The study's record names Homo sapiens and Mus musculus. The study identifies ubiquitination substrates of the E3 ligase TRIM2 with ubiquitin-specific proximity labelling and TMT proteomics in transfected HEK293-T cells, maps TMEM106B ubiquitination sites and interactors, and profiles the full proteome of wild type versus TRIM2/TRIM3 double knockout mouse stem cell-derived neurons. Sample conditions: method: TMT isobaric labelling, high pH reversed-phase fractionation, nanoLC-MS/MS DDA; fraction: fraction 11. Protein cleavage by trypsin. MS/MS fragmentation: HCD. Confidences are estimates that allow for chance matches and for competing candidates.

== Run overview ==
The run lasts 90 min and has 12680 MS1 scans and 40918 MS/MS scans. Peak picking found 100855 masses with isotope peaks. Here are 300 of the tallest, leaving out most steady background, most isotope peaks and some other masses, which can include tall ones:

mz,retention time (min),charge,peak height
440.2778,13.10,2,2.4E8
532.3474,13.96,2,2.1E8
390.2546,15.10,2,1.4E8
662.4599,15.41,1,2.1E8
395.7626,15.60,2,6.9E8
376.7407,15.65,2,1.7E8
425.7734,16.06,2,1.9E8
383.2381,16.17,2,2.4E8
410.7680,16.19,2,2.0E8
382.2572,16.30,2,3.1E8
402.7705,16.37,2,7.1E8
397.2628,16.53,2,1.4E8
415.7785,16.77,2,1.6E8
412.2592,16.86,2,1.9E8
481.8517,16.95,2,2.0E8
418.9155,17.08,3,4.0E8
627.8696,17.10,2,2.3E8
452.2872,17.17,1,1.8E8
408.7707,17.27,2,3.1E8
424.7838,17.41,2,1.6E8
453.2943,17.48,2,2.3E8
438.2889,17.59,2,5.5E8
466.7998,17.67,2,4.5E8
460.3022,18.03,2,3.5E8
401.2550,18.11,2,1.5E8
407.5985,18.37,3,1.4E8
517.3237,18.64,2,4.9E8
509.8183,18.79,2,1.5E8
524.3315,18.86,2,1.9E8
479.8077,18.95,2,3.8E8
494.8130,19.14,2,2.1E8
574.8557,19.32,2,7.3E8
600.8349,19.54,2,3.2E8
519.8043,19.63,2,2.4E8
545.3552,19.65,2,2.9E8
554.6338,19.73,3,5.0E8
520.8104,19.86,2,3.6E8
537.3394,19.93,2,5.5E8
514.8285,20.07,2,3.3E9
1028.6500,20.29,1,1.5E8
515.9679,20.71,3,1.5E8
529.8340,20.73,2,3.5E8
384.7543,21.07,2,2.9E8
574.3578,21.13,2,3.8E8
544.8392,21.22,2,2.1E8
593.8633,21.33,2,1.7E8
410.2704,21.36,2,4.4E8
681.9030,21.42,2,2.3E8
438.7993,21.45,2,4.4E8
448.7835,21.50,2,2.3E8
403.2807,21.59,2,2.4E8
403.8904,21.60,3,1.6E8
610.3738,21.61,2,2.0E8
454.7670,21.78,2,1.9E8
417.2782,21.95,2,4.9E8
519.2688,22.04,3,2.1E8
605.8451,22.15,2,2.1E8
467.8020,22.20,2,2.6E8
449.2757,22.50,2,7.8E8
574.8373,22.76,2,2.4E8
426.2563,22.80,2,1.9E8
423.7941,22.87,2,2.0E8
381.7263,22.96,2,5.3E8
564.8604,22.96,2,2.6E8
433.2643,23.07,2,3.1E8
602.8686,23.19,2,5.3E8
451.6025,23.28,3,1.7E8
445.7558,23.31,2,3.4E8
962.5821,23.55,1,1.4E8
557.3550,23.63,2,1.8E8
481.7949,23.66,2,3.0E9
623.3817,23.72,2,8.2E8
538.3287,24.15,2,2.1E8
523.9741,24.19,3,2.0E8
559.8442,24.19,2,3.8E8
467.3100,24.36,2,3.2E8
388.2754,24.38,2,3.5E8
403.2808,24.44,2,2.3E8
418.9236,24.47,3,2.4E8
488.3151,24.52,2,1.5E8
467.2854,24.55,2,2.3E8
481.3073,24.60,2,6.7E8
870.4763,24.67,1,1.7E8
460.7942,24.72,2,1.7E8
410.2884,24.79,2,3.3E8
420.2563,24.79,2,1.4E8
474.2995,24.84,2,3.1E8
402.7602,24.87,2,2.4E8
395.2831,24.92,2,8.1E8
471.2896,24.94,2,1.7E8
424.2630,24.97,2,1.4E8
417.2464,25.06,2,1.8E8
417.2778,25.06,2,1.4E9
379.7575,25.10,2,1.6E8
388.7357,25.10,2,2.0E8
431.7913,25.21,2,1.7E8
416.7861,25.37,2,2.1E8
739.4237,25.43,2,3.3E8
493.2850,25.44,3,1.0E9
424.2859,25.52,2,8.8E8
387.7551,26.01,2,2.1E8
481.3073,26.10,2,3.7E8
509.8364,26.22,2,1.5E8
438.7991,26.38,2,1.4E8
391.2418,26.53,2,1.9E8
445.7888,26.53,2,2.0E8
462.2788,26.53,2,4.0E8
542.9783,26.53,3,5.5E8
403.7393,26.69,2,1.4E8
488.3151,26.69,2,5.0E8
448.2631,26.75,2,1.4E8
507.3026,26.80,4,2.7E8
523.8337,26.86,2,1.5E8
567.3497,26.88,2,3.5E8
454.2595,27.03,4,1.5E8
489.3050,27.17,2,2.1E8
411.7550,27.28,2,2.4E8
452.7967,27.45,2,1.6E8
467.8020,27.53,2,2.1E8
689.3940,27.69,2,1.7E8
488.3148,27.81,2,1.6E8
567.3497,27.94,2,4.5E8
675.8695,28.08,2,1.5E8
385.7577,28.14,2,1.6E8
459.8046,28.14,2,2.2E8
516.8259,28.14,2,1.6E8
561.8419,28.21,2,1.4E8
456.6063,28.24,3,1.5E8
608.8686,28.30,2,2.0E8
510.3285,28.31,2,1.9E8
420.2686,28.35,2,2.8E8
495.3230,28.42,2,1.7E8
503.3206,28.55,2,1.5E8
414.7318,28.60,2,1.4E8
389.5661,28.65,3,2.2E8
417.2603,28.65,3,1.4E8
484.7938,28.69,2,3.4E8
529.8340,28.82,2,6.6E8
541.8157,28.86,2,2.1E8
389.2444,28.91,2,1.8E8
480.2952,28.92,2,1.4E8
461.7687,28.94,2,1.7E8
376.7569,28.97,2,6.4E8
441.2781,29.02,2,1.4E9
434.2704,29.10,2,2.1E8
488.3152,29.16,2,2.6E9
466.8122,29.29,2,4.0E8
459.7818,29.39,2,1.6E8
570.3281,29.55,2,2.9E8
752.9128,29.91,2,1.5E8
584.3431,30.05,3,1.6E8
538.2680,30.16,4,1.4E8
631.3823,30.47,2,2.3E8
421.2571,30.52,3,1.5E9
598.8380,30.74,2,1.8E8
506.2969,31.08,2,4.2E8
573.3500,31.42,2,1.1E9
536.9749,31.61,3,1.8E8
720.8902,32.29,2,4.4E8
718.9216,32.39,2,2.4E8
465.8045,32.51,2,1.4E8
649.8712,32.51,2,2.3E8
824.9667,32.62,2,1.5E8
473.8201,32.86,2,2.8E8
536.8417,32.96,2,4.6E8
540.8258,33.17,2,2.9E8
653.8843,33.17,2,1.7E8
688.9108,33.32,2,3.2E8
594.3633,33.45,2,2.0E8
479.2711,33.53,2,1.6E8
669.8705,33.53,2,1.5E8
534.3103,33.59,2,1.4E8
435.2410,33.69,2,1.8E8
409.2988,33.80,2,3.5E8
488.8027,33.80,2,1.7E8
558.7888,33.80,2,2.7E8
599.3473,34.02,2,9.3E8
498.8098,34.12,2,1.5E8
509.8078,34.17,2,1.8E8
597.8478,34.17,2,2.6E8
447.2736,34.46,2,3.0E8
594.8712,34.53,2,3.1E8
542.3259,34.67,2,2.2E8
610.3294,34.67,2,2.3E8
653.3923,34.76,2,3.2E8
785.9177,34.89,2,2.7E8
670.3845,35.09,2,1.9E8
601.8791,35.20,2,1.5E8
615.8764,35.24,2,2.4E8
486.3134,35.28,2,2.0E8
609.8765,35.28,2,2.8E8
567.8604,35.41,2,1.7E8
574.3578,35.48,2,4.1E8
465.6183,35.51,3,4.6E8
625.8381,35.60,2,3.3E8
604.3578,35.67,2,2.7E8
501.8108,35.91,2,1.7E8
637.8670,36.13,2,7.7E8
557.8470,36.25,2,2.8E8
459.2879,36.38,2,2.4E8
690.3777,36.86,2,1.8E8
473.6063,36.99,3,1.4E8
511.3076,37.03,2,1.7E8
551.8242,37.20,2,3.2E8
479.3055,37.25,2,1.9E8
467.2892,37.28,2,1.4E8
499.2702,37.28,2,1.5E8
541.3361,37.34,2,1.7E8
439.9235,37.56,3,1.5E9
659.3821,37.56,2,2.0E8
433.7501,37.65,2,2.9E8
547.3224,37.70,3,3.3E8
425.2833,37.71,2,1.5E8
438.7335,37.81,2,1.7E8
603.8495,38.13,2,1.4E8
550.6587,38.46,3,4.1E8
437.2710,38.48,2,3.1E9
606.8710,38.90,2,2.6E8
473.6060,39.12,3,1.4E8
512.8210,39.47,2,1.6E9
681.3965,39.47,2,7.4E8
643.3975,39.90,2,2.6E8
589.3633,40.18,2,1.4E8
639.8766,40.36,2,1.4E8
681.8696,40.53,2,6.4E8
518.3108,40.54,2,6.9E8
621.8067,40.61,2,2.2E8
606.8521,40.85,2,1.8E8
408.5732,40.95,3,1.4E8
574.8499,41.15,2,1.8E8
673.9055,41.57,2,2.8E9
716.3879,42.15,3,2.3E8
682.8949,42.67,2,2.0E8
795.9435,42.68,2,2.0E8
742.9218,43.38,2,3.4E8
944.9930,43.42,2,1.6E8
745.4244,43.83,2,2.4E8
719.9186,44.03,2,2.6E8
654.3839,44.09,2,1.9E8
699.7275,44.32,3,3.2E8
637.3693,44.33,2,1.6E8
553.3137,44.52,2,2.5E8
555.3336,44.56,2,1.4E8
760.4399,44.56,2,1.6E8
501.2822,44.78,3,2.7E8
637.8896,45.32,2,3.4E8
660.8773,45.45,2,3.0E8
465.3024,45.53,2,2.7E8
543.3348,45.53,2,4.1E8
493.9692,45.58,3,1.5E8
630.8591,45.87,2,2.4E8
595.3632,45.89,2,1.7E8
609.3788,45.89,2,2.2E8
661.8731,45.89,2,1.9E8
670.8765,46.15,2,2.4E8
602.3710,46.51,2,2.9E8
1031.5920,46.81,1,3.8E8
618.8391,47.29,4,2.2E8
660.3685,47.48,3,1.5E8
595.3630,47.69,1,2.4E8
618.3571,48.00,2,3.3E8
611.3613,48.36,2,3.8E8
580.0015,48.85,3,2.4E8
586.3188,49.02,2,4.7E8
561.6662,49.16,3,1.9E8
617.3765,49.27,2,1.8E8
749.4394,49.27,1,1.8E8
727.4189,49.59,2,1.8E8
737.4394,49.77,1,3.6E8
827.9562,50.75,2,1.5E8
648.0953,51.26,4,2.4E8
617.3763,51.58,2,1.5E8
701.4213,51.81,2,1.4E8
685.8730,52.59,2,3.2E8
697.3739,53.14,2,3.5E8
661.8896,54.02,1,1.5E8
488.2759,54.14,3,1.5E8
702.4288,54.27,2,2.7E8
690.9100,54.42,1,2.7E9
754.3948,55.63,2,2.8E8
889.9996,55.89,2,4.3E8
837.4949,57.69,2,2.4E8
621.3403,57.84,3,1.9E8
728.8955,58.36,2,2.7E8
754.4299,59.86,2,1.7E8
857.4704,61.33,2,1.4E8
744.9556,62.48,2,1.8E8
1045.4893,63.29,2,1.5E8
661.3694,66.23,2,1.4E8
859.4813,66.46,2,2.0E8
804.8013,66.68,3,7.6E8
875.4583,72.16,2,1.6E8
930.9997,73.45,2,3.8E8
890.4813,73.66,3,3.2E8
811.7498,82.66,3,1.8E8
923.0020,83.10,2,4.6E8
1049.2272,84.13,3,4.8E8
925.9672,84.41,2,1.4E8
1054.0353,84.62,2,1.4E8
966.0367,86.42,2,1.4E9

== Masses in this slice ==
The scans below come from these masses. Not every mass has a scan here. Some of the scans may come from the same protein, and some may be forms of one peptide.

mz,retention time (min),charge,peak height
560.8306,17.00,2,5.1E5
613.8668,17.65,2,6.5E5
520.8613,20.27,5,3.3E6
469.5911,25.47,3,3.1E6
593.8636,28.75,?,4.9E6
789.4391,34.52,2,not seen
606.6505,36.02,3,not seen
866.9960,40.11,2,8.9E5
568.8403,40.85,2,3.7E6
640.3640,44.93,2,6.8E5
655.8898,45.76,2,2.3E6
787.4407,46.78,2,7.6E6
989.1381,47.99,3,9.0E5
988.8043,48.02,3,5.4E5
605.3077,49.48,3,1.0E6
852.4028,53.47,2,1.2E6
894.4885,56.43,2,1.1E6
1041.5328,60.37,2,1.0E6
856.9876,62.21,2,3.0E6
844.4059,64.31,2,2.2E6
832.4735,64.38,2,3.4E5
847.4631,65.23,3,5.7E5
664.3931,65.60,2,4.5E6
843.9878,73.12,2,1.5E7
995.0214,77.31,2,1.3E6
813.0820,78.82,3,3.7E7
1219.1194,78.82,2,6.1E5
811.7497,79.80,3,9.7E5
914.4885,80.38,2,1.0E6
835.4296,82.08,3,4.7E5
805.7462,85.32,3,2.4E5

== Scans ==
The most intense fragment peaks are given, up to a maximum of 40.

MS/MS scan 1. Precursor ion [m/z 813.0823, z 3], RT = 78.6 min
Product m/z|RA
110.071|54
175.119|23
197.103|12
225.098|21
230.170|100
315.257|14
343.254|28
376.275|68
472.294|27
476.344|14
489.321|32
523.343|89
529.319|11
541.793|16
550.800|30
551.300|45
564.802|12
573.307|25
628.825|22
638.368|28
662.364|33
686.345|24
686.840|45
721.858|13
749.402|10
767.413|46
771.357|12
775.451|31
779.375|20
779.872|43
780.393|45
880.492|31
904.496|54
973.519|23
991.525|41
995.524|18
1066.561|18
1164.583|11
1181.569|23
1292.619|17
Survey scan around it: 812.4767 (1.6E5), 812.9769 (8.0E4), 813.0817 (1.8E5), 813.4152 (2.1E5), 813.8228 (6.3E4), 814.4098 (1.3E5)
Leading candidate: (tmt)-IEW(kyn)LESHQDADIEDFK(tmt) (good)
From: Endoplasmic reticulum chaperone BiP (Hspa5, P20029)
What each peak is: 110.071 -> H immonium, 197.103 -> internal SH-CO, 225.098 -> internal SH, 230.170 -> whole tag, 315.257 -> a1, 343.254 -> b1, 376.275 -> y1, 472.294 -> b2, 523.343 -> y2, 564.802 -> b7^2, 628.825 -> b8^2, 638.368 -> y3, 662.364 -> b3, 686.345 -> b9^2, 721.858 -> b10^2, 749.402 -> y4-H2O, 767.413 -> y4, 775.451 -> b4, 779.375 -> b11^2, 880.492 -> y5, 904.496 -> b5, 973.519 -> b6-H2O, 991.525 -> b6, 995.524 -> y6, 1066.561 -> y7, 1292.619 -> y9-NH3

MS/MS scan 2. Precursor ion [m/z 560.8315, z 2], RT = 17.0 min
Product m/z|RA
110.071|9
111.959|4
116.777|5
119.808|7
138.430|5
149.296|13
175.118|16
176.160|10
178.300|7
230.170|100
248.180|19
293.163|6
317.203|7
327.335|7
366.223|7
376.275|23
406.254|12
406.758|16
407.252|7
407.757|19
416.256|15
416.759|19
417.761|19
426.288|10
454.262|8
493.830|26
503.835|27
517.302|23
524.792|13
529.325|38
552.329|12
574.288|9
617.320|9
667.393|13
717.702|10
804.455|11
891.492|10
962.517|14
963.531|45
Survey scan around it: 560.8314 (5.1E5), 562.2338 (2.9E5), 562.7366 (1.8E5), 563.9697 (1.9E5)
Leading candidate: no confident match

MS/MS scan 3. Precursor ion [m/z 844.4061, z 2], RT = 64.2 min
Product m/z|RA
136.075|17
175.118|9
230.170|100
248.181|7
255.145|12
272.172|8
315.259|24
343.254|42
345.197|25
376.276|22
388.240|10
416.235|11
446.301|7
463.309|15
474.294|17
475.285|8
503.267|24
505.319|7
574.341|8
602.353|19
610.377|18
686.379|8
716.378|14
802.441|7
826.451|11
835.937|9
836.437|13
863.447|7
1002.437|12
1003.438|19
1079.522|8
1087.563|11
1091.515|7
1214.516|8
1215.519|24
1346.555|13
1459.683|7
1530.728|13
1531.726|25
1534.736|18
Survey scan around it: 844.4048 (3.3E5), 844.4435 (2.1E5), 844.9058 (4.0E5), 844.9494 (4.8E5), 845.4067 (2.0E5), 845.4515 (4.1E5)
Leading candidate: (tmt)-LMPDEGSMYYPR (good)
From: Ganglioside-induced differentiation-associated protein 1 (Gdap1, O88741)
What each peak is: 136.075 -> Y immonium, 175.118 -> y1, 230.170 -> whole tag, 255.145 -> y2-NH3, 272.172 -> y2, 315.259 -> a1, 343.254 -> b1, 446.301 -> a2, 474.294 -> b2, 686.379 -> b4, 1002.437 -> y8, 1214.516 -> y10

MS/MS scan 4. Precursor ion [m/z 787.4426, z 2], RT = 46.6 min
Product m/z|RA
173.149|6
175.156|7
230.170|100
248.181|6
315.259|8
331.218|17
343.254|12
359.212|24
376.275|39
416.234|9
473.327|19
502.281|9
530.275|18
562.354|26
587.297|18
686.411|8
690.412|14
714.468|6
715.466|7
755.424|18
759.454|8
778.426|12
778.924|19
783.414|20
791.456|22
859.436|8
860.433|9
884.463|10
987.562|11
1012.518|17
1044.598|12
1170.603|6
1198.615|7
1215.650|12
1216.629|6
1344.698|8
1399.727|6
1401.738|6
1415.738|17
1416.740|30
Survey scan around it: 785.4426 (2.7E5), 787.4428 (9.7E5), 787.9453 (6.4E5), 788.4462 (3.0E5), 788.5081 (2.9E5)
Leading candidate: (tmt)-EGNGPVTQWK(tmt) (firm)
From: Spindlin-1 (Spin1, Q61142)
What each peak is: 230.170 -> whole tag, 331.218 -> a1, 359.212 -> b1, 376.275 -> y1, 416.234 -> b2, 502.281 -> a3, 530.275 -> b3, 562.354 -> y2, 587.297 -> b4, 690.412 -> y3, 755.424 -> a6, 778.426 -> precursor-H2O^2, 778.924 -> precursor-NH3^2, 783.414 -> b6, 791.456 -> y4, 884.463 -> b7, 1012.518 -> b8, 1044.598 -> y7, 1170.603 -> a9, 1198.615 -> b9, 1215.650 -> y9

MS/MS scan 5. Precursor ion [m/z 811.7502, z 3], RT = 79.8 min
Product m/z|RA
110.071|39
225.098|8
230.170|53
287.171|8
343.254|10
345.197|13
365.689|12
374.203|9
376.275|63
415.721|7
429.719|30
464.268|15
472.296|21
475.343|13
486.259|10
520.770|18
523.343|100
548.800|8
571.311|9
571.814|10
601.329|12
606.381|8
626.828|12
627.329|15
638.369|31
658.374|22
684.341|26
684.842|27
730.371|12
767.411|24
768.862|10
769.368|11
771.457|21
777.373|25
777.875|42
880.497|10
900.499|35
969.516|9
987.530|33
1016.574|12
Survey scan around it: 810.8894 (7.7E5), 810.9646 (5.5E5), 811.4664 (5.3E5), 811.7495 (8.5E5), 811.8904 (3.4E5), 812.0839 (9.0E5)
Compared with scan 1, this peptide measures about 4.00 Da lighter. The peaks in common include scan 1's b1, b2, y1, y2, y3, y4 and y5. Moved by the same mass, divided by the ion's charge: scan 1's b3 to 658.374, b4 to 771.457, b5 to 900.499, b6 to 987.530, b8^2 to 626.828.
Leading candidate: (tmt)-IEWLESHQDADIEDFK(tmt) (firm)
From: Endoplasmic reticulum chaperone BiP (Hspa5, P20029)
What each peak is: 110.071 -> H immonium, 225.098 -> internal SH, 230.170 -> whole tag, 343.254 -> b1, 376.275 -> y1, 472.296 -> b2, 523.343 -> y2, 626.828 -> b8^2, 627.329 -> b8^2+i, 638.369 -> y3, 658.374 -> b3, 684.341 -> b9^2, 684.842 -> b9^2+i, 767.411 -> y4, 768.862 -> b11-NH3^2, 769.368 -> b11-NH3^2+i, 771.457 -> b4, 777.373 -> b11^2, 777.875 -> b11^2+i, 880.497 -> y5, 900.499 -> b5, 969.516 -> b6-H2O, 987.530 -> b6

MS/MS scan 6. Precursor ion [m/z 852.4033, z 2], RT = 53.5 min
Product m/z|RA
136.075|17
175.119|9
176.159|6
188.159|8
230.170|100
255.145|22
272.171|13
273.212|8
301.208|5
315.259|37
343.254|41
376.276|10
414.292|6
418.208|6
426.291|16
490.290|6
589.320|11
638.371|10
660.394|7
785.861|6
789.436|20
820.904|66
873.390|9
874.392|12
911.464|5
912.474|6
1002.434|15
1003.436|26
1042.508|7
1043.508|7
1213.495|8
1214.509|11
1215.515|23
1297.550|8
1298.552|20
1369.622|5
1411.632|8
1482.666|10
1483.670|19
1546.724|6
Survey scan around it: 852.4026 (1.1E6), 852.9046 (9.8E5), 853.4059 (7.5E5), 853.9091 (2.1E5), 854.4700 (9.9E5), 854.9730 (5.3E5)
Relative to scan 3, the neutral mass is about 15.99 Da heavier. The peaks in common include scan 3's b1, y1, y2, y8 and y10. Moved by the same mass: scan 3's b2 to 490.290.
Leading candidate: (tmt)-LM(ox)PDEGSMYYPR (firm)
From: Ganglioside-induced differentiation-associated protein 1 (Gdap1, O88741)
What each peak is: 136.075 -> Y immonium, 175.119 -> y1, 230.170 -> whole tag, 255.145 -> y2-NH3, 272.171 -> y2, 315.259 -> a1, 343.254 -> b1, 418.208 -> y3-NH3, 426.291 -> b2-CH4SO, 490.290 -> b2, 638.371 -> b4-CH4SO, 873.390 -> y7, 911.464 -> b7-CH4SO, 1002.434 -> y8, 1042.508 -> b8-CH4SO, 1043.508 -> b8-CH4SO+i, 1214.509 -> y10, 1297.550 -> y11-CH4SO

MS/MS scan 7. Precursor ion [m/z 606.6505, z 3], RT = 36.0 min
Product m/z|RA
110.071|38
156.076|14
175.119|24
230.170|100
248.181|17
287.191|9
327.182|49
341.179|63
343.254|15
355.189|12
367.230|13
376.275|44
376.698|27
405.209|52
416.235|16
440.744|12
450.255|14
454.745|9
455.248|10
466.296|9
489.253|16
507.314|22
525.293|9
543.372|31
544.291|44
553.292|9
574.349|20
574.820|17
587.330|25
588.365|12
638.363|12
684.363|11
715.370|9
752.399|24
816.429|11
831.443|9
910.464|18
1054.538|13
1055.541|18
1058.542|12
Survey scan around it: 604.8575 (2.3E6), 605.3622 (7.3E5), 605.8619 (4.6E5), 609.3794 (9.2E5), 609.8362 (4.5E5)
Leading candidate: (tmt)-ADAGHAGVSANMMK(tmt) (firm)
From: Spindlin-1 (Spin1, Q61142)
What each peak is: 110.071 -> H immonium, 230.170 -> whole tag, 341.179 -> b5^2, 376.275 -> y1, 376.698 -> b6^2, 405.209 -> b7^2, 416.235 -> b2, 454.745 -> b8^2, 455.248 -> b8^2+i, 489.253 -> b9-H2O^2, 507.314 -> y2, 544.291 -> b4, 638.363 -> y3, 752.399 -> b6, 910.464 -> y6

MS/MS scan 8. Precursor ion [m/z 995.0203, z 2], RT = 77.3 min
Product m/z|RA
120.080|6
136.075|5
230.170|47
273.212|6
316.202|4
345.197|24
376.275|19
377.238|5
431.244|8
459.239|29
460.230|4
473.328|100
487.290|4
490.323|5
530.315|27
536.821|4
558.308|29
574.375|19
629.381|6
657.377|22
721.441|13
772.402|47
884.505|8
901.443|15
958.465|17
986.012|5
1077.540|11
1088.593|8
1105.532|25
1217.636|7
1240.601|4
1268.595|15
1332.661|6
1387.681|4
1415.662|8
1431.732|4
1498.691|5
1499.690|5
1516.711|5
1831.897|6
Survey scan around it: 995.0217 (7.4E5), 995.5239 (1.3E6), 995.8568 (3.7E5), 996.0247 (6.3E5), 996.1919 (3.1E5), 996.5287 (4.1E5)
Leading candidate: (tmt)-DNVVDEGFYFTPK(tmt) (firm)
From: Integral membrane protein DGCR2/IDD (Dgcr2, P98154)
What each peak is: 120.080 -> F immonium, 136.075 -> Y immonium, 230.170 -> whole tag, 345.197 -> b1, 376.275 -> y1, 431.244 -> a2, 459.239 -> b2, 473.328 -> y2, 530.315 -> a3, 558.308 -> b3, 574.375 -> y3, 629.381 -> a4, 657.377 -> b4, 721.441 -> y4, 772.402 -> b5, 884.505 -> y5, 901.443 -> b6, 958.465 -> b7, 986.012 -> precursor-H2O^2, 1077.540 -> a8, 1088.593 -> y7, 1105.532 -> b8, 1217.636 -> y8, 1240.601 -> a9, 1268.595 -> b9, 1332.661 -> y9, 1415.662 -> b10, 1431.732 -> y10, 1498.691 -> b11-H2O, 1499.690 -> b11-NH3, 1516.711 -> b11

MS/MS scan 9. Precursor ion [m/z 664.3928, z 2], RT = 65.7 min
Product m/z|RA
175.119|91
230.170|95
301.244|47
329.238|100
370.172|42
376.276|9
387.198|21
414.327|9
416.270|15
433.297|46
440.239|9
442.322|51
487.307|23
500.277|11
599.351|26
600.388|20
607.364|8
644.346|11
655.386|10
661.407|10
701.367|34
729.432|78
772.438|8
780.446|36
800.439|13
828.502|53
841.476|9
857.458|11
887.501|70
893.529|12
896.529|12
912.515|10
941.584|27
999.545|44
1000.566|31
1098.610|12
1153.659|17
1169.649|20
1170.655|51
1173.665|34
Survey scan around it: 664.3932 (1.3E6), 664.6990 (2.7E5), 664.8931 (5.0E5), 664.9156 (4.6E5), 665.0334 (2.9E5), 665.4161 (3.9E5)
Leading candidate: (tmt)-VSALEVLPDR (firm)
From: Spindlin-1 (Spin1, Q61142)
What each peak is: 175.119 -> y1, 230.170 -> whole tag, 301.244 -> a1, 329.238 -> b1, 370.172 -> y3-NH3, 387.198 -> y3, 416.270 -> b2, 487.307 -> b3, 500.277 -> y4, 599.351 -> y5, 600.388 -> b4, 655.386 -> precursor-H2O^2, 729.432 -> b5, 828.502 -> b6, 841.476 -> y7, 912.515 -> y8, 941.584 -> b7, 999.545 -> y9, 1153.659 -> b9

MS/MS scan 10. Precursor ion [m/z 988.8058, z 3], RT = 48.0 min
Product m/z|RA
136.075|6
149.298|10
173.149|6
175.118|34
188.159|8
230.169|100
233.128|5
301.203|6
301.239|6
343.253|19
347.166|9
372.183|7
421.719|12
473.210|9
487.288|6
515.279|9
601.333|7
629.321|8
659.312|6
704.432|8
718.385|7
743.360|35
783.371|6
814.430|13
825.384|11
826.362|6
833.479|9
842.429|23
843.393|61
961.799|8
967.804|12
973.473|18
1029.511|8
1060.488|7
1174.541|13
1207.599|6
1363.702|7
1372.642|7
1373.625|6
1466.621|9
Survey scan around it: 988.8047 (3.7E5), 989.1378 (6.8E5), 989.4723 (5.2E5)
Leading candidate: (tmt)-GNNNNVMSNYEAYK(tmt)PSTGAM(ox)GDR (good)
From: ATP-dependent RNA helicase DDX42 (Ddx42, Q810A7)
What each peak is: 136.075 -> Y immonium, 175.118 -> y1, 230.169 -> whole tag, 347.166 -> y3, 487.288 -> a3, 515.279 -> b3, 629.321 -> b4, 659.312 -> y7-CH4SO, 743.360 -> b5, 814.430 -> a6, 842.429 -> b6, 843.393 -> y9-CH4SO, 973.473 -> b7, 1029.511 -> b14^2, 1060.488 -> b8, 1174.541 -> b9

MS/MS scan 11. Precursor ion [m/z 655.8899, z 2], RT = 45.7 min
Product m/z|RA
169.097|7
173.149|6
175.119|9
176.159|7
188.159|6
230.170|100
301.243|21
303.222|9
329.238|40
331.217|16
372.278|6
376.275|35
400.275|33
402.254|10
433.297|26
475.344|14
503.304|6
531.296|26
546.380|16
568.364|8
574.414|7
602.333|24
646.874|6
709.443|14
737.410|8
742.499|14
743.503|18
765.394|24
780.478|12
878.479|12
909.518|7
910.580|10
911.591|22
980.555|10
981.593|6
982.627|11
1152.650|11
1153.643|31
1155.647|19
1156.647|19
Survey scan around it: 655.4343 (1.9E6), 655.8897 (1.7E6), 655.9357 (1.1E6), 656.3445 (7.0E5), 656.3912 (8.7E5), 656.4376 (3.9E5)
Leading candidate: (tmt)-TAEAYLGK(tmt) (firm)
From: Endoplasmic reticulum chaperone BiP (Hspa5, P20029)
What each peak is: 230.170 -> whole tag, 303.222 -> a1, 331.217 -> b1, 376.275 -> y1, 402.254 -> b2, 433.297 -> y2, 503.304 -> a3, 531.296 -> b3, 546.380 -> y3, 602.333 -> b4, 709.443 -> y4, 765.394 -> b5, 780.478 -> y5, 878.479 -> b6, 909.518 -> y6, 980.555 -> y7

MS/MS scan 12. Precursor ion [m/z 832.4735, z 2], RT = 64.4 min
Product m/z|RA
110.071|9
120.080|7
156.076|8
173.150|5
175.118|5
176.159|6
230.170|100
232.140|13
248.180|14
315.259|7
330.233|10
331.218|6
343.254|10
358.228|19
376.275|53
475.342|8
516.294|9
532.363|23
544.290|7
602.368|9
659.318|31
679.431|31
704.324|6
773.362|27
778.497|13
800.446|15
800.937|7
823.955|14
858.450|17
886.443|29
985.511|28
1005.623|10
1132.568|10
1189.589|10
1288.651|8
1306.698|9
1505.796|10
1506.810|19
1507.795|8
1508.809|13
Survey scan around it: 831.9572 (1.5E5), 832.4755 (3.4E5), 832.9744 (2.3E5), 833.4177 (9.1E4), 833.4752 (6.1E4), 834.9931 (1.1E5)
Leading candidate: (tmt)-QGEDNLVFGVK(tmt) (firm)
From: DNA-directed RNA polymerase I subunit RPA2 (Polr1b, P70700)
What each peak is: 120.080 -> F immonium, 230.170 -> whole tag, 330.233 -> a1, 358.228 -> b1, 376.275 -> y1, 475.342 -> y2, 516.294 -> a3, 532.363 -> y3, 544.290 -> b3, 659.318 -> b4, 679.431 -> y4, 773.362 -> b5, 778.497 -> y5, 823.955 -> precursor-NH3^2, 858.450 -> a6, 886.443 -> b6, 985.511 -> b7, 1005.623 -> y7, 1132.568 -> b8, 1189.589 -> b9, 1288.651 -> b10, 1306.698 -> y10

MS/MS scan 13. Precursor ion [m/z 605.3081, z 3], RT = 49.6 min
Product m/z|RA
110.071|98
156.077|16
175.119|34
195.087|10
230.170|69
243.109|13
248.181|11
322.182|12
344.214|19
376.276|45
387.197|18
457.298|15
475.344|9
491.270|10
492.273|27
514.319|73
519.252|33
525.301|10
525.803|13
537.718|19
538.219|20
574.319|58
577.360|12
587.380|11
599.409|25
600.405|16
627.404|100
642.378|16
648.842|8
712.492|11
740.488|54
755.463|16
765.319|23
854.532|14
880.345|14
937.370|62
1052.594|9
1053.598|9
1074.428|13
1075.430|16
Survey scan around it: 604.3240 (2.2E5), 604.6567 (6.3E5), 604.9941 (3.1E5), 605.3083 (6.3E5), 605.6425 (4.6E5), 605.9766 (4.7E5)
Leading candidate: (tmt)-NLGLLHGDMDQSER (firm)
From: ATP-dependent RNA helicase DDX42 (Ddx42, Q810A7)
What each peak is: 110.071 -> H immonium, 175.119 -> y1, 195.087 -> internal HG, 230.170 -> whole tag, 344.214 -> b1, 457.298 -> b2, 514.319 -> b3, 519.252 -> y4, 525.301 -> b8^2, 537.718 -> y9^2, 538.219 -> y9^2+i, 599.409 -> a4, 627.404 -> b4, 712.492 -> a5, 740.488 -> b5, 765.319 -> y6, 880.345 -> y7, 937.370 -> y8, 1074.428 -> y9, 1075.430 -> y9+i

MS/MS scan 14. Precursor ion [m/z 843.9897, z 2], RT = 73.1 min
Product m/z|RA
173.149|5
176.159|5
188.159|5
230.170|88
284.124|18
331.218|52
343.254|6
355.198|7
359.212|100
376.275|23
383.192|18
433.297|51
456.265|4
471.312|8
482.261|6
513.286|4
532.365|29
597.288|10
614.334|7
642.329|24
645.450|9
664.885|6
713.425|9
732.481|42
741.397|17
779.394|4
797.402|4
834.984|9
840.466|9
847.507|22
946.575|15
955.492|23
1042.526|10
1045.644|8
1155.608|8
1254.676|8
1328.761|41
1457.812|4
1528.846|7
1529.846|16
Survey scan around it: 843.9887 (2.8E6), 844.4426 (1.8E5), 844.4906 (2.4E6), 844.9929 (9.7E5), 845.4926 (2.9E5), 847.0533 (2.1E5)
Leading candidate: (tmt)-EPGEVVDSLVGK(tmt) (firm)
From: Spindlin-1 (Spin1, Q61142) (or a close relative)
What each peak is: 230.170 -> whole tag, 284.124 -> internal PGE, 331.218 -> a1, 359.212 -> b1, 376.275 -> y1, 383.192 -> internal PGEV, 433.297 -> y2, 456.265 -> b2, 482.261 -> internal PGEVV, 513.286 -> b3, 532.365 -> y3, 597.288 -> internal PGEVVD, 614.334 -> a4, 642.329 -> b4, 645.450 -> y4, 664.885 -> y11^2, 732.481 -> y5, 741.397 -> b5, 834.984 -> precursor-H2O^2, 840.466 -> b6, 847.507 -> y6, 946.575 -> y7, 955.492 -> b7, 1042.526 -> b8, 1045.644 -> y8, 1155.608 -> b9, 1254.676 -> b10, 1328.761 -> y11

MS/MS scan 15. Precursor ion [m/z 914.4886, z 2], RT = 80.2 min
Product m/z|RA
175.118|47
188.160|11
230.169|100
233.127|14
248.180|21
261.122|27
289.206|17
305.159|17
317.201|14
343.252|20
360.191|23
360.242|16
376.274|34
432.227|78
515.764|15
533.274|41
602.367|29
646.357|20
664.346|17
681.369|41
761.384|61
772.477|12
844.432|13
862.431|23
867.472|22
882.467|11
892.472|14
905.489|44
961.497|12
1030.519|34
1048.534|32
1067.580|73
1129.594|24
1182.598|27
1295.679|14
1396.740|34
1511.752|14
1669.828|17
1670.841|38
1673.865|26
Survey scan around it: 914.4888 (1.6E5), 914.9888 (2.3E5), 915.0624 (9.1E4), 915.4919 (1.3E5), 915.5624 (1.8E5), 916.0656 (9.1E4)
Leading candidate: (tmt)-SDTIDTVSVPYVFR (firm)
From: DNA-directed RNA polymerase I subunit RPA2 (Polr1b, P70700)
What each peak is: 175.118 -> y1, 230.169 -> whole tag, 233.127 -> internal PY-CO, 261.122 -> internal PY, 289.206 -> a1, 305.159 -> y2-NH3, 317.201 -> b1, 360.191 -> internal VPY, 432.227 -> b2, 533.274 -> b3, 646.357 -> b4, 664.346 -> y5-NH3, 681.369 -> y5, 761.384 -> b5, 862.431 -> b6, 867.472 -> y7, 961.497 -> b7, 1030.519 -> b8-H2O, 1048.534 -> b8, 1067.580 -> y9, 1129.594 -> b9-H2O, 1182.598 -> y10, 1396.740 -> y12, 1511.752 -> y13

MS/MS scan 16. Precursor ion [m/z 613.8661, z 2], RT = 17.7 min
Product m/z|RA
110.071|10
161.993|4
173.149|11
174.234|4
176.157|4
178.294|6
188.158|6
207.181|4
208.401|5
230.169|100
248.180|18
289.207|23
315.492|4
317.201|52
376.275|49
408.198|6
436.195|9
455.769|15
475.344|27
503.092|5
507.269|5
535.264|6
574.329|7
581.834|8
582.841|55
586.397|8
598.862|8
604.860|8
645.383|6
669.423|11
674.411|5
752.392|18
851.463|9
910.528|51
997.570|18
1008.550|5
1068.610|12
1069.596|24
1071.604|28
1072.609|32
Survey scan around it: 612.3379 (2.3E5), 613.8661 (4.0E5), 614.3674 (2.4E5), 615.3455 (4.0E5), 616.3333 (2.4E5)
Leading candidate: (tmt)-SPGSGHVK(tmt) (good)
From: Tripartite motif-containing protein 2 (Trim2, Q9ESN6)
What each peak is: 110.071 -> H immonium, 230.169 -> whole tag, 289.207 -> a1, 317.201 -> b1, 376.275 -> y1, 436.195 -> internal PGSGH, 455.769 -> y7^2, 475.344 -> y2, 535.264 -> internal PGSGHV, 604.860 -> precursor-H2O^2, 669.423 -> y4, 752.392 -> b6, 851.463 -> b7, 910.528 -> y7

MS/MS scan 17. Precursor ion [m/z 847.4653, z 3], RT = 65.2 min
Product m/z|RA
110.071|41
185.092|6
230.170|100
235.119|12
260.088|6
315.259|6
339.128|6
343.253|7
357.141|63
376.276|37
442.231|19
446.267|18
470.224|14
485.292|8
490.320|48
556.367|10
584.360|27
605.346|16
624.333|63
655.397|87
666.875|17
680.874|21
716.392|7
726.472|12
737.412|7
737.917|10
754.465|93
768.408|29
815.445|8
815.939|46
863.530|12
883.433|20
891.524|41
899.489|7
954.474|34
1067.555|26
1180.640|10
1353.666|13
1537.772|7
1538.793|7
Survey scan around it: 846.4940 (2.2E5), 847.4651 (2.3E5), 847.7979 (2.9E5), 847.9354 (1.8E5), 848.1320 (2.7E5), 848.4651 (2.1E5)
Leading candidate: (tmt)-PTGVAVHPSGDIIIADYDNK(tmt) (firm)
From: Tripartite motif-containing protein 2 (Trim2, Q9ESN6)
What each peak is: 110.071 -> H immonium, 185.092 -> internal PS, 230.170 -> whole tag, 235.119 -> internal HP, 260.088 -> internal SGD, 357.141 -> internal PSGD, 376.276 -> y1, 446.267 -> b7^2, 470.224 -> internal PSGDI, 485.292 -> b3, 490.320 -> y2, 556.367 -> a4, 584.360 -> b4, 605.346 -> y3, 624.333 -> b11^2, 655.397 -> b5, 680.874 -> b12^2, 726.472 -> a6, 737.412 -> b13^2, 737.917 -> b13^2+i, 754.465 -> b6, 768.408 -> y4, 863.530 -> a7, 883.433 -> y5, 891.524 -> b7, 954.474 -> y6, 1067.555 -> y7, 1180.640 -> y8

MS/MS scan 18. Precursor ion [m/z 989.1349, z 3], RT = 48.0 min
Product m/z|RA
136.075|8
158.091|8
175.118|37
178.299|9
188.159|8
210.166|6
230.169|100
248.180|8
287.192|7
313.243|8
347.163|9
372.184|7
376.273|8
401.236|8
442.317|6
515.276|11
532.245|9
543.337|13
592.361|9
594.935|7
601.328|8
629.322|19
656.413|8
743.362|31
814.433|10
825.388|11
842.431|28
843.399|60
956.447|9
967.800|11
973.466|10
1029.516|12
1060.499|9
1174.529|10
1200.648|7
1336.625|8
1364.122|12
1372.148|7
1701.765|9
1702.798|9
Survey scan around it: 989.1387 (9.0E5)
Leading candidate: (tmt)-GNNNNVMSNYEAYK(tmt)PSTGAM(ox)GDR via the M+1 peak (good)
From: ATP-dependent RNA helicase DDX42 (Ddx42, Q810A7)
What each peak is: 136.075 -> Y immonium, 158.091 -> y1-NH3, 175.118 -> y1, 230.169 -> whole tag, 287.192 -> b1, 347.163 -> y3, 401.236 -> b2, 515.276 -> b3, 592.361 -> internal AYK(tmt), 601.328 -> a4, 629.322 -> b4, 743.362 -> b5, 814.433 -> a6, 842.431 -> b6, 843.399 -> y9-CH4SO, 956.447 -> b7-NH3, 973.466 -> b7, 1029.516 -> b14^2, 1060.499 -> b8, 1174.529 -> b9, 1200.648 -> y10-CH4SO

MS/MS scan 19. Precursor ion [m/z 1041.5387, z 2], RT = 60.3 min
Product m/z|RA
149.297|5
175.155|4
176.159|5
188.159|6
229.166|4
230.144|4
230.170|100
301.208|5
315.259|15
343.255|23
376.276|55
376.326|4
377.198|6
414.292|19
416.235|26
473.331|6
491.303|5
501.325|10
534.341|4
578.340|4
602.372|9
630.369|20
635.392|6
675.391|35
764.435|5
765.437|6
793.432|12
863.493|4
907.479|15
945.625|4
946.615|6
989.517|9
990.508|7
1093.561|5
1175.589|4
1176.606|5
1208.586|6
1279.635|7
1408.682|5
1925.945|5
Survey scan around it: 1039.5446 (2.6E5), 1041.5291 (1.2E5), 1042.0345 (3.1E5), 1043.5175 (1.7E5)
Leading candidate: (tmt)-LASEYNWGGAEPSDK(tmt) (good)
From: N-terminal kinase-like protein (Scyl1, Q9EQC5)
What each peak is: 230.170 -> whole tag, 315.259 -> a1, 343.255 -> b1, 376.276 -> y1, 414.292 -> b2, 473.331 -> a3, 491.303 -> y2, 501.325 -> b3, 578.340 -> y3, 602.372 -> a4, 630.369 -> b4, 675.391 -> y4, 765.437 -> a5, 793.432 -> b5, 907.479 -> b6, 989.517 -> y8, 1093.561 -> b7, 1175.589 -> y9

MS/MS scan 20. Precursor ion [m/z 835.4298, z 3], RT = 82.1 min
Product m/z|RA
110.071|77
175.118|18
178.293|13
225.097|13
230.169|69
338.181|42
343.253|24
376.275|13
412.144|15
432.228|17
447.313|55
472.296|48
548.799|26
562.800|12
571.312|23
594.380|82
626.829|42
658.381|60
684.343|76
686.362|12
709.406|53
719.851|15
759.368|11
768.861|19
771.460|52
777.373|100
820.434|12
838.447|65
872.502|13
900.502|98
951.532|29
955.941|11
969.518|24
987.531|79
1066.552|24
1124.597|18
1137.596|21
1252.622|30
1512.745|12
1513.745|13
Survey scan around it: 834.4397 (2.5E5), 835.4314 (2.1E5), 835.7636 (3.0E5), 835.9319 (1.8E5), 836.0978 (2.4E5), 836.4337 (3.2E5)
Relative to scan 5, the neutral mass is about 71.04 Da heavier. Recurring here: that scan's b2, b3, b4, b5, b6, b8^2, b9^2 and b11^2. Moved by the same mass: scan 5's y1 to 447.313 (y2 here), y2 to 594.380 (y3 here), y3 to 709.406 (y4 here), y4 to 838.447 (y5 here), y5 to 951.532 (y6 here).
Leading candidate: (tmt)-IEWLESHQDADIEDFK(tmt)A (firm)
From: Endoplasmic reticulum chaperone BiP (Hspa5, P20029)
What each peak is: 110.071 -> H immonium, 225.097 -> internal SH, 230.169 -> whole tag, 343.253 -> b1, 447.313 -> y2, 472.296 -> b2, 562.800 -> b7^2, 594.380 -> y3, 626.829 -> b8^2, 658.381 -> b3, 684.343 -> b9^2, 709.406 -> y4, 759.368 -> y11^2, 768.861 -> b11-NH3^2, 771.460 -> b4, 777.373 -> b11^2, 820.434 -> y5-H2O, 838.447 -> y5, 872.502 -> a5, 900.502 -> b5, 951.532 -> y6, 955.941 -> b14^2, 969.518 -> b6-H2O, 987.531 -> b6, 1066.552 -> y7, 1124.597 -> b7, 1137.596 -> y8, 1252.622 -> y9

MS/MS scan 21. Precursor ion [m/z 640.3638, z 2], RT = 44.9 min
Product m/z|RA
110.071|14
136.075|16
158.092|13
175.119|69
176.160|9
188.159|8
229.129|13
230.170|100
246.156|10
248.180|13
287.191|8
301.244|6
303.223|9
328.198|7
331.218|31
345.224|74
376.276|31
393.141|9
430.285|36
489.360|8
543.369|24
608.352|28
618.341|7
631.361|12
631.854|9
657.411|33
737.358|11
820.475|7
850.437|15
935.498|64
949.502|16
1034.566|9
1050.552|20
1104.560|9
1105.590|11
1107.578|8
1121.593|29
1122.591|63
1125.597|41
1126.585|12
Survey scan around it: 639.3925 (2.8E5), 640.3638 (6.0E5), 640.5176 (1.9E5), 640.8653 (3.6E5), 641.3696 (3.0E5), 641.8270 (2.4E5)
Leading candidate: (tmt)-TVINYDVAR (firm)
From: ATP-dependent RNA helicase DDX42 (Ddx42, Q810A7)
What each peak is: 136.075 -> Y immonium, 158.092 -> y1-NH3, 175.119 -> y1, 229.129 -> y2-NH3, 230.170 -> whole tag, 246.156 -> y2, 303.223 -> a1, 328.198 -> y3-NH3, 331.218 -> b1, 345.224 -> y3, 393.141 -> internal NYD, 430.285 -> b2, 543.369 -> b3, 631.361 -> precursor-H2O^2, 631.854 -> precursor-NH3^2, 657.411 -> b4, 737.358 -> y6, 820.475 -> b5, 850.437 -> y7, 935.498 -> b6, 949.502 -> y8, 1034.566 -> b7, 1105.590 -> b8

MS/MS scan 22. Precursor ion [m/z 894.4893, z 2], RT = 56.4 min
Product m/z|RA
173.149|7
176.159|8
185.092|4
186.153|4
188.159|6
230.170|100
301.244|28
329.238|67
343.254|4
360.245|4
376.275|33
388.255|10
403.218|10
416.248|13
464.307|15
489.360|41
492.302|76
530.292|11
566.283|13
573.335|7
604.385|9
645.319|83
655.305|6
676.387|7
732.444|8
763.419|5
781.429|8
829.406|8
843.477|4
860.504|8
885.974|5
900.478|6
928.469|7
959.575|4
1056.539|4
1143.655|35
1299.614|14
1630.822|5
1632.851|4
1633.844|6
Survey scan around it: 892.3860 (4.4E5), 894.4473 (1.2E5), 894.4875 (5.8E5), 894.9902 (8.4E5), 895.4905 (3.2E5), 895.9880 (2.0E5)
Leading candidate: (tmt)-WNDPSVQQDIK(tmt) (firm)
From: Endoplasmic reticulum chaperone BiP (Hspa5, P20029)
What each peak is: 185.092 -> internal PS, 230.170 -> whole tag, 376.275 -> y1, 388.255 -> a1, 416.248 -> b1, 489.360 -> y2, 530.292 -> b2, 604.385 -> y3, 645.319 -> b3, 655.305 -> internal PSVQQD, 732.444 -> y4, 829.406 -> b5, 843.477 -> y5-NH3, 860.504 -> y5, 885.974 -> precursor-NH3^2, 900.478 -> a6, 928.469 -> b6, 959.575 -> y6, 1056.539 -> b7, 1143.655 -> y8, 1299.614 -> b9

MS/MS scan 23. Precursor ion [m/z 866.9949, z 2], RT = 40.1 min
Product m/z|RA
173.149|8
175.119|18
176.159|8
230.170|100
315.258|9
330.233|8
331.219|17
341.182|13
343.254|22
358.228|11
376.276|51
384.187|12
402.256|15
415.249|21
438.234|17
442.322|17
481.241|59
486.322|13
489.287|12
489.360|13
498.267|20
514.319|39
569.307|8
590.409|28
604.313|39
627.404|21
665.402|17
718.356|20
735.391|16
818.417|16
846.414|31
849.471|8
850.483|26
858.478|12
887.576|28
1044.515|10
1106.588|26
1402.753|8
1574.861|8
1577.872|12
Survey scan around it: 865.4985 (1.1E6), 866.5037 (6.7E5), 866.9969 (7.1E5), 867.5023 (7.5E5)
Leading candidate: (tmt)-TASDNQPTVTIK(tmt) (firm)
From: Endoplasmic reticulum chaperone BiP (Hspa5, P20029)
What each peak is: 230.170 -> whole tag, 331.219 -> b1, 376.276 -> y1, 402.256 -> b2, 489.287 -> b3, 489.360 -> y2, 590.409 -> y3, 604.313 -> b4, 718.356 -> b5, 818.417 -> a6, 846.414 -> b6, 858.478 -> precursor-NH3^2, 887.576 -> y6, 1044.515 -> b8

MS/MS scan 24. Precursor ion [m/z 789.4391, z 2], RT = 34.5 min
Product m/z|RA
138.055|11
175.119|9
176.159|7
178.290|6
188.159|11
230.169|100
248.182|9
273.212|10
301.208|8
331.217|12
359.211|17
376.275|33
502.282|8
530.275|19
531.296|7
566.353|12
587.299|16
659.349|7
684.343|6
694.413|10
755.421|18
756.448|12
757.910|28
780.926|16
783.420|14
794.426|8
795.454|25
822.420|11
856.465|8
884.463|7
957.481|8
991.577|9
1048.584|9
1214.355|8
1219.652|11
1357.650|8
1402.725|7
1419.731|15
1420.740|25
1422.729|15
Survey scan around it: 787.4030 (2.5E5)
Against scan 4, this peptide measures about 3.99 Da heavier. The peaks in common include that scan's b1, b3, b4, b6, b7 and y1. Shifted by that mass: scan 4's y2 to 566.353, y3 to 694.413, y4 to 795.454, y7 to 1048.584, y9 to 1219.652.
Leading candidate: (tmt)-EGNGPVTQW(kyn)K(tmt) (good)
From: Spindlin-1 (Spin1, Q61142)
What each peak is: 230.169 -> whole tag, 331.217 -> a1, 359.211 -> b1, 376.275 -> y1, 502.282 -> a3, 530.275 -> b3, 566.353 -> y2, 587.299 -> b4, 684.343 -> b5, 694.413 -> y3, 755.421 -> a6, 780.926 -> precursor-NH3^2, 783.420 -> b6, 795.454 -> y4, 856.465 -> a7, 884.463 -> b7, 991.577 -> y6, 1048.584 -> y7, 1219.652 -> y9

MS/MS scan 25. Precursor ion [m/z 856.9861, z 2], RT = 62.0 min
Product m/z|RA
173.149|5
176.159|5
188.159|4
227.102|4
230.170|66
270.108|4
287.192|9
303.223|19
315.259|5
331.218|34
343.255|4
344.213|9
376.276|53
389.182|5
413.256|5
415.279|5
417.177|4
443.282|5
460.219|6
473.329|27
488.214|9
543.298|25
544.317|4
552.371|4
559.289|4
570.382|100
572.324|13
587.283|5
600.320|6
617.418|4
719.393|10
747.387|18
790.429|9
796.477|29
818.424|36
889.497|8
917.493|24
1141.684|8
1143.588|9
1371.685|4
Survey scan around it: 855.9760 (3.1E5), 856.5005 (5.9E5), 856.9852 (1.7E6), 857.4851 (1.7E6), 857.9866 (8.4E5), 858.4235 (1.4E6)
Leading candidate: (tmt)-TPDGFAVPEPPK(tmt) (firm)
From: ATP-dependent RNA helicase DDX42 (Ddx42, Q810A7)
What each peak is: 227.102 -> internal PE, 230.170 -> whole tag, 270.108 -> internal PDG, 303.223 -> a1, 331.218 -> b1, 376.276 -> y1, 417.177 -> internal PDGF, 473.329 -> y2, 488.214 -> internal PDGFA, 543.298 -> b3, 552.371 -> y3-H2O, 570.382 -> y3, 572.324 -> a4, 587.283 -> internal PDGFAV, 600.320 -> b4, 719.393 -> a5, 747.387 -> b5, 790.429 -> a6, 796.477 -> y5, 818.424 -> b6, 889.497 -> a7, 917.493 -> b7, 1143.588 -> b9

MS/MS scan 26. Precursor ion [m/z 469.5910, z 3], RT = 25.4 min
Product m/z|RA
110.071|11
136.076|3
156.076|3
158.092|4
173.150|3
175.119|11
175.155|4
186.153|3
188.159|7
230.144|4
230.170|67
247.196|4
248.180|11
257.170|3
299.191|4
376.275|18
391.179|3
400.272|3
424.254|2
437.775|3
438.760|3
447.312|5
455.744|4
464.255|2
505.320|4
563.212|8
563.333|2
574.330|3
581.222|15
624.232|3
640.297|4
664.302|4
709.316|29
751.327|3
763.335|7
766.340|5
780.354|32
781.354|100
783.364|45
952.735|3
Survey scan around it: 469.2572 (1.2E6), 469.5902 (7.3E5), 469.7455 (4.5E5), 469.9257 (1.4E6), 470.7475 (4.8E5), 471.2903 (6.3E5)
Leading candidate: none found

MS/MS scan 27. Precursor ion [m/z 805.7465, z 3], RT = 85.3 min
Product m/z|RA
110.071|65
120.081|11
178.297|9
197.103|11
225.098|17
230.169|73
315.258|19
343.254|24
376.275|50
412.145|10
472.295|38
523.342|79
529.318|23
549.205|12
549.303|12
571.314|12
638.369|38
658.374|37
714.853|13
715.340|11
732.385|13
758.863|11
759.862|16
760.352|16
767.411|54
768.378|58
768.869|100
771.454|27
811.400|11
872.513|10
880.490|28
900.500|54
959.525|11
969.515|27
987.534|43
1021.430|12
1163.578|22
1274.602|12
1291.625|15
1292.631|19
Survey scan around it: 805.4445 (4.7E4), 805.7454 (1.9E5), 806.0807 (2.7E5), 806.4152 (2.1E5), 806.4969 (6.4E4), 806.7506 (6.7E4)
Leading candidate: (tmt)-IEWLESHQDAD(-h2o)IEDFK(tmt) (tentative); else (tmt)-IEWLESHQD(-h2o)ADIEDFK(tmt) (tentative)
The peaks do not settle the modification site.
From: Endoplasmic reticulum chaperone BiP (Hspa5, P20029)
What each peak is, assuming the first: 110.071 -> H immonium, 120.081 -> F immonium, 197.103 -> internal SH-CO, 225.098 -> internal SH, 230.169 -> whole tag, 315.258 -> a1, 343.254 -> b1, 376.275 -> y1, 412.145 -> internal QDAD(-h2o), 472.295 -> b2, 523.342 -> y2, 638.369 -> y3, 658.374 -> b3, 714.853 -> y10^2, 759.862 -> b11-NH3^2, 767.411 -> y4, 771.454 -> b4, 880.490 -> y5, 900.500 -> b5, 969.515 -> b6-H2O, 987.534 -> b6, 1163.578 -> y8, 1274.602 -> y9-NH3, 1291.625 -> y9, 1292.631 -> y9+i

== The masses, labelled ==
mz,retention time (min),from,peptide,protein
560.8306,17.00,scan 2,unknown,-
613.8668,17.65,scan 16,(tmt)-SPGSGHVK(tmt),Trim2
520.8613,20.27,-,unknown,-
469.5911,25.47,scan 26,unknown,-
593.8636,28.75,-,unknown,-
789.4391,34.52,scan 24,(tmt)-EGNGPVTQW(kyn)K(tmt),Spin1
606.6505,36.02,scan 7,(tmt)-ADAGHAGVSANMMK(tmt),Spin1
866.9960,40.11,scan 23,(tmt)-TASDNQPTVTIK(tmt),Hspa5
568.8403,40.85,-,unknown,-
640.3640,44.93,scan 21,(tmt)-TVINYDVAR,Ddx42
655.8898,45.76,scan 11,(tmt)-TAEAYLGK(tmt),Hspa5
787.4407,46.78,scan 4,(tmt)-EGNGPVTQWK(tmt),Spin1
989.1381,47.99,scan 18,(tmt)-GNNNNVMSNYEAYK(tmt)PSTGAM(ox)GDR via the M+1 peak,Ddx42
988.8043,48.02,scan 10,(tmt)-GNNNNVMSNYEAYK(tmt)PSTGAM(ox)GDR,Ddx42
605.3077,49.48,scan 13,(tmt)-NLGLLHGDMDQSER,Ddx42
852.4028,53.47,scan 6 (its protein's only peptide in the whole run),(tmt)-LM(ox)PDEGSMYYPR,Gdap1 (rests on one peptide)
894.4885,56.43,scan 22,(tmt)-WNDPSVQQDIK(tmt),Hspa5
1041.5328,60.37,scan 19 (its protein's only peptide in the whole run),(tmt)-LASEYNWGGAEPSDK(tmt),Scyl1 (rests on one peptide)
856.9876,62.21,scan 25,(tmt)-TPDGFAVPEPPK(tmt),Ddx42
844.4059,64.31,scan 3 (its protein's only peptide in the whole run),(tmt)-LMPDEGSMYYPR,Gdap1 (rests on one peptide)
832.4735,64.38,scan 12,(tmt)-QGEDNLVFGVK(tmt),Polr1b
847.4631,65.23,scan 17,(tmt)-PTGVAVHPSGDIIIADYDNK(tmt),Trim2
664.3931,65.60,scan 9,(tmt)-VSALEVLPDR,Spin1
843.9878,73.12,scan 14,(tmt)-EPGEVVDSLVGK(tmt),Spin1 (or a close relative)
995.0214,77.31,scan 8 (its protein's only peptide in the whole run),(tmt)-DNVVDEGFYFTPK(tmt),Dgcr2 (rests on one peptide)
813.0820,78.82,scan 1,(tmt)-IEW(kyn)LESHQDADIEDFK(tmt),Hspa5
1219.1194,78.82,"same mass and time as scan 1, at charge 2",(tmt)-IEW(kyn)LESHQDADIEDFK(tmt),Hspa5
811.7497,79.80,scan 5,(tmt)-IEWLESHQDADIEDFK(tmt),Hspa5
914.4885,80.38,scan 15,(tmt)-SDTIDTVSVPYVFR,Polr1b
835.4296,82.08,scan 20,(tmt)-IEWLESHQDADIEDFK(tmt)A,Hspa5
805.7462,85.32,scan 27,(tmt)-IEWLESHQDAD(-h2o)IEDFK(tmt) (site uncertain),Hspa5

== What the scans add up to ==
- Scans 1, 5, 11, 20, 22, 23 and 27: 5 peptides of Endoplasmic reticulum chaperone BiP (Hspa5, P20029). These scans cover residues 104-114, 157-164, 454-465 and 603-619 of its 655 residues.
- Scans 4, 7, 9, 14 and 24: 4 peptides of Spindlin-1 (Spin1, Q61142). These scans cover residues 15-28, 64-73, 108-117 and 205-216 of its 262 residues. 1 of the peptides could also come from a close relative.
- Scans 10, 13, 18, 21 and 25: 4 peptides of ATP-dependent RNA helicase DDX42 (Ddx42, Q810A7). These scans cover residues 524-537, 569-577, 674-696 and 910-921 of its 929 residues.
- Scans 12 and 15: 2 peptides of DNA-directed RNA polymerase I subunit RPA2 (Polr1b, P70700). These scans cover residues 787-797 and 1104-1117 of its 1135 residues.
- Scans 16 and 17: 2 peptides of Tripartite motif-containing protein 2 (Trim2, Q9ESN6). These scans cover residues 440-447 and 536-555 of its 744 residues.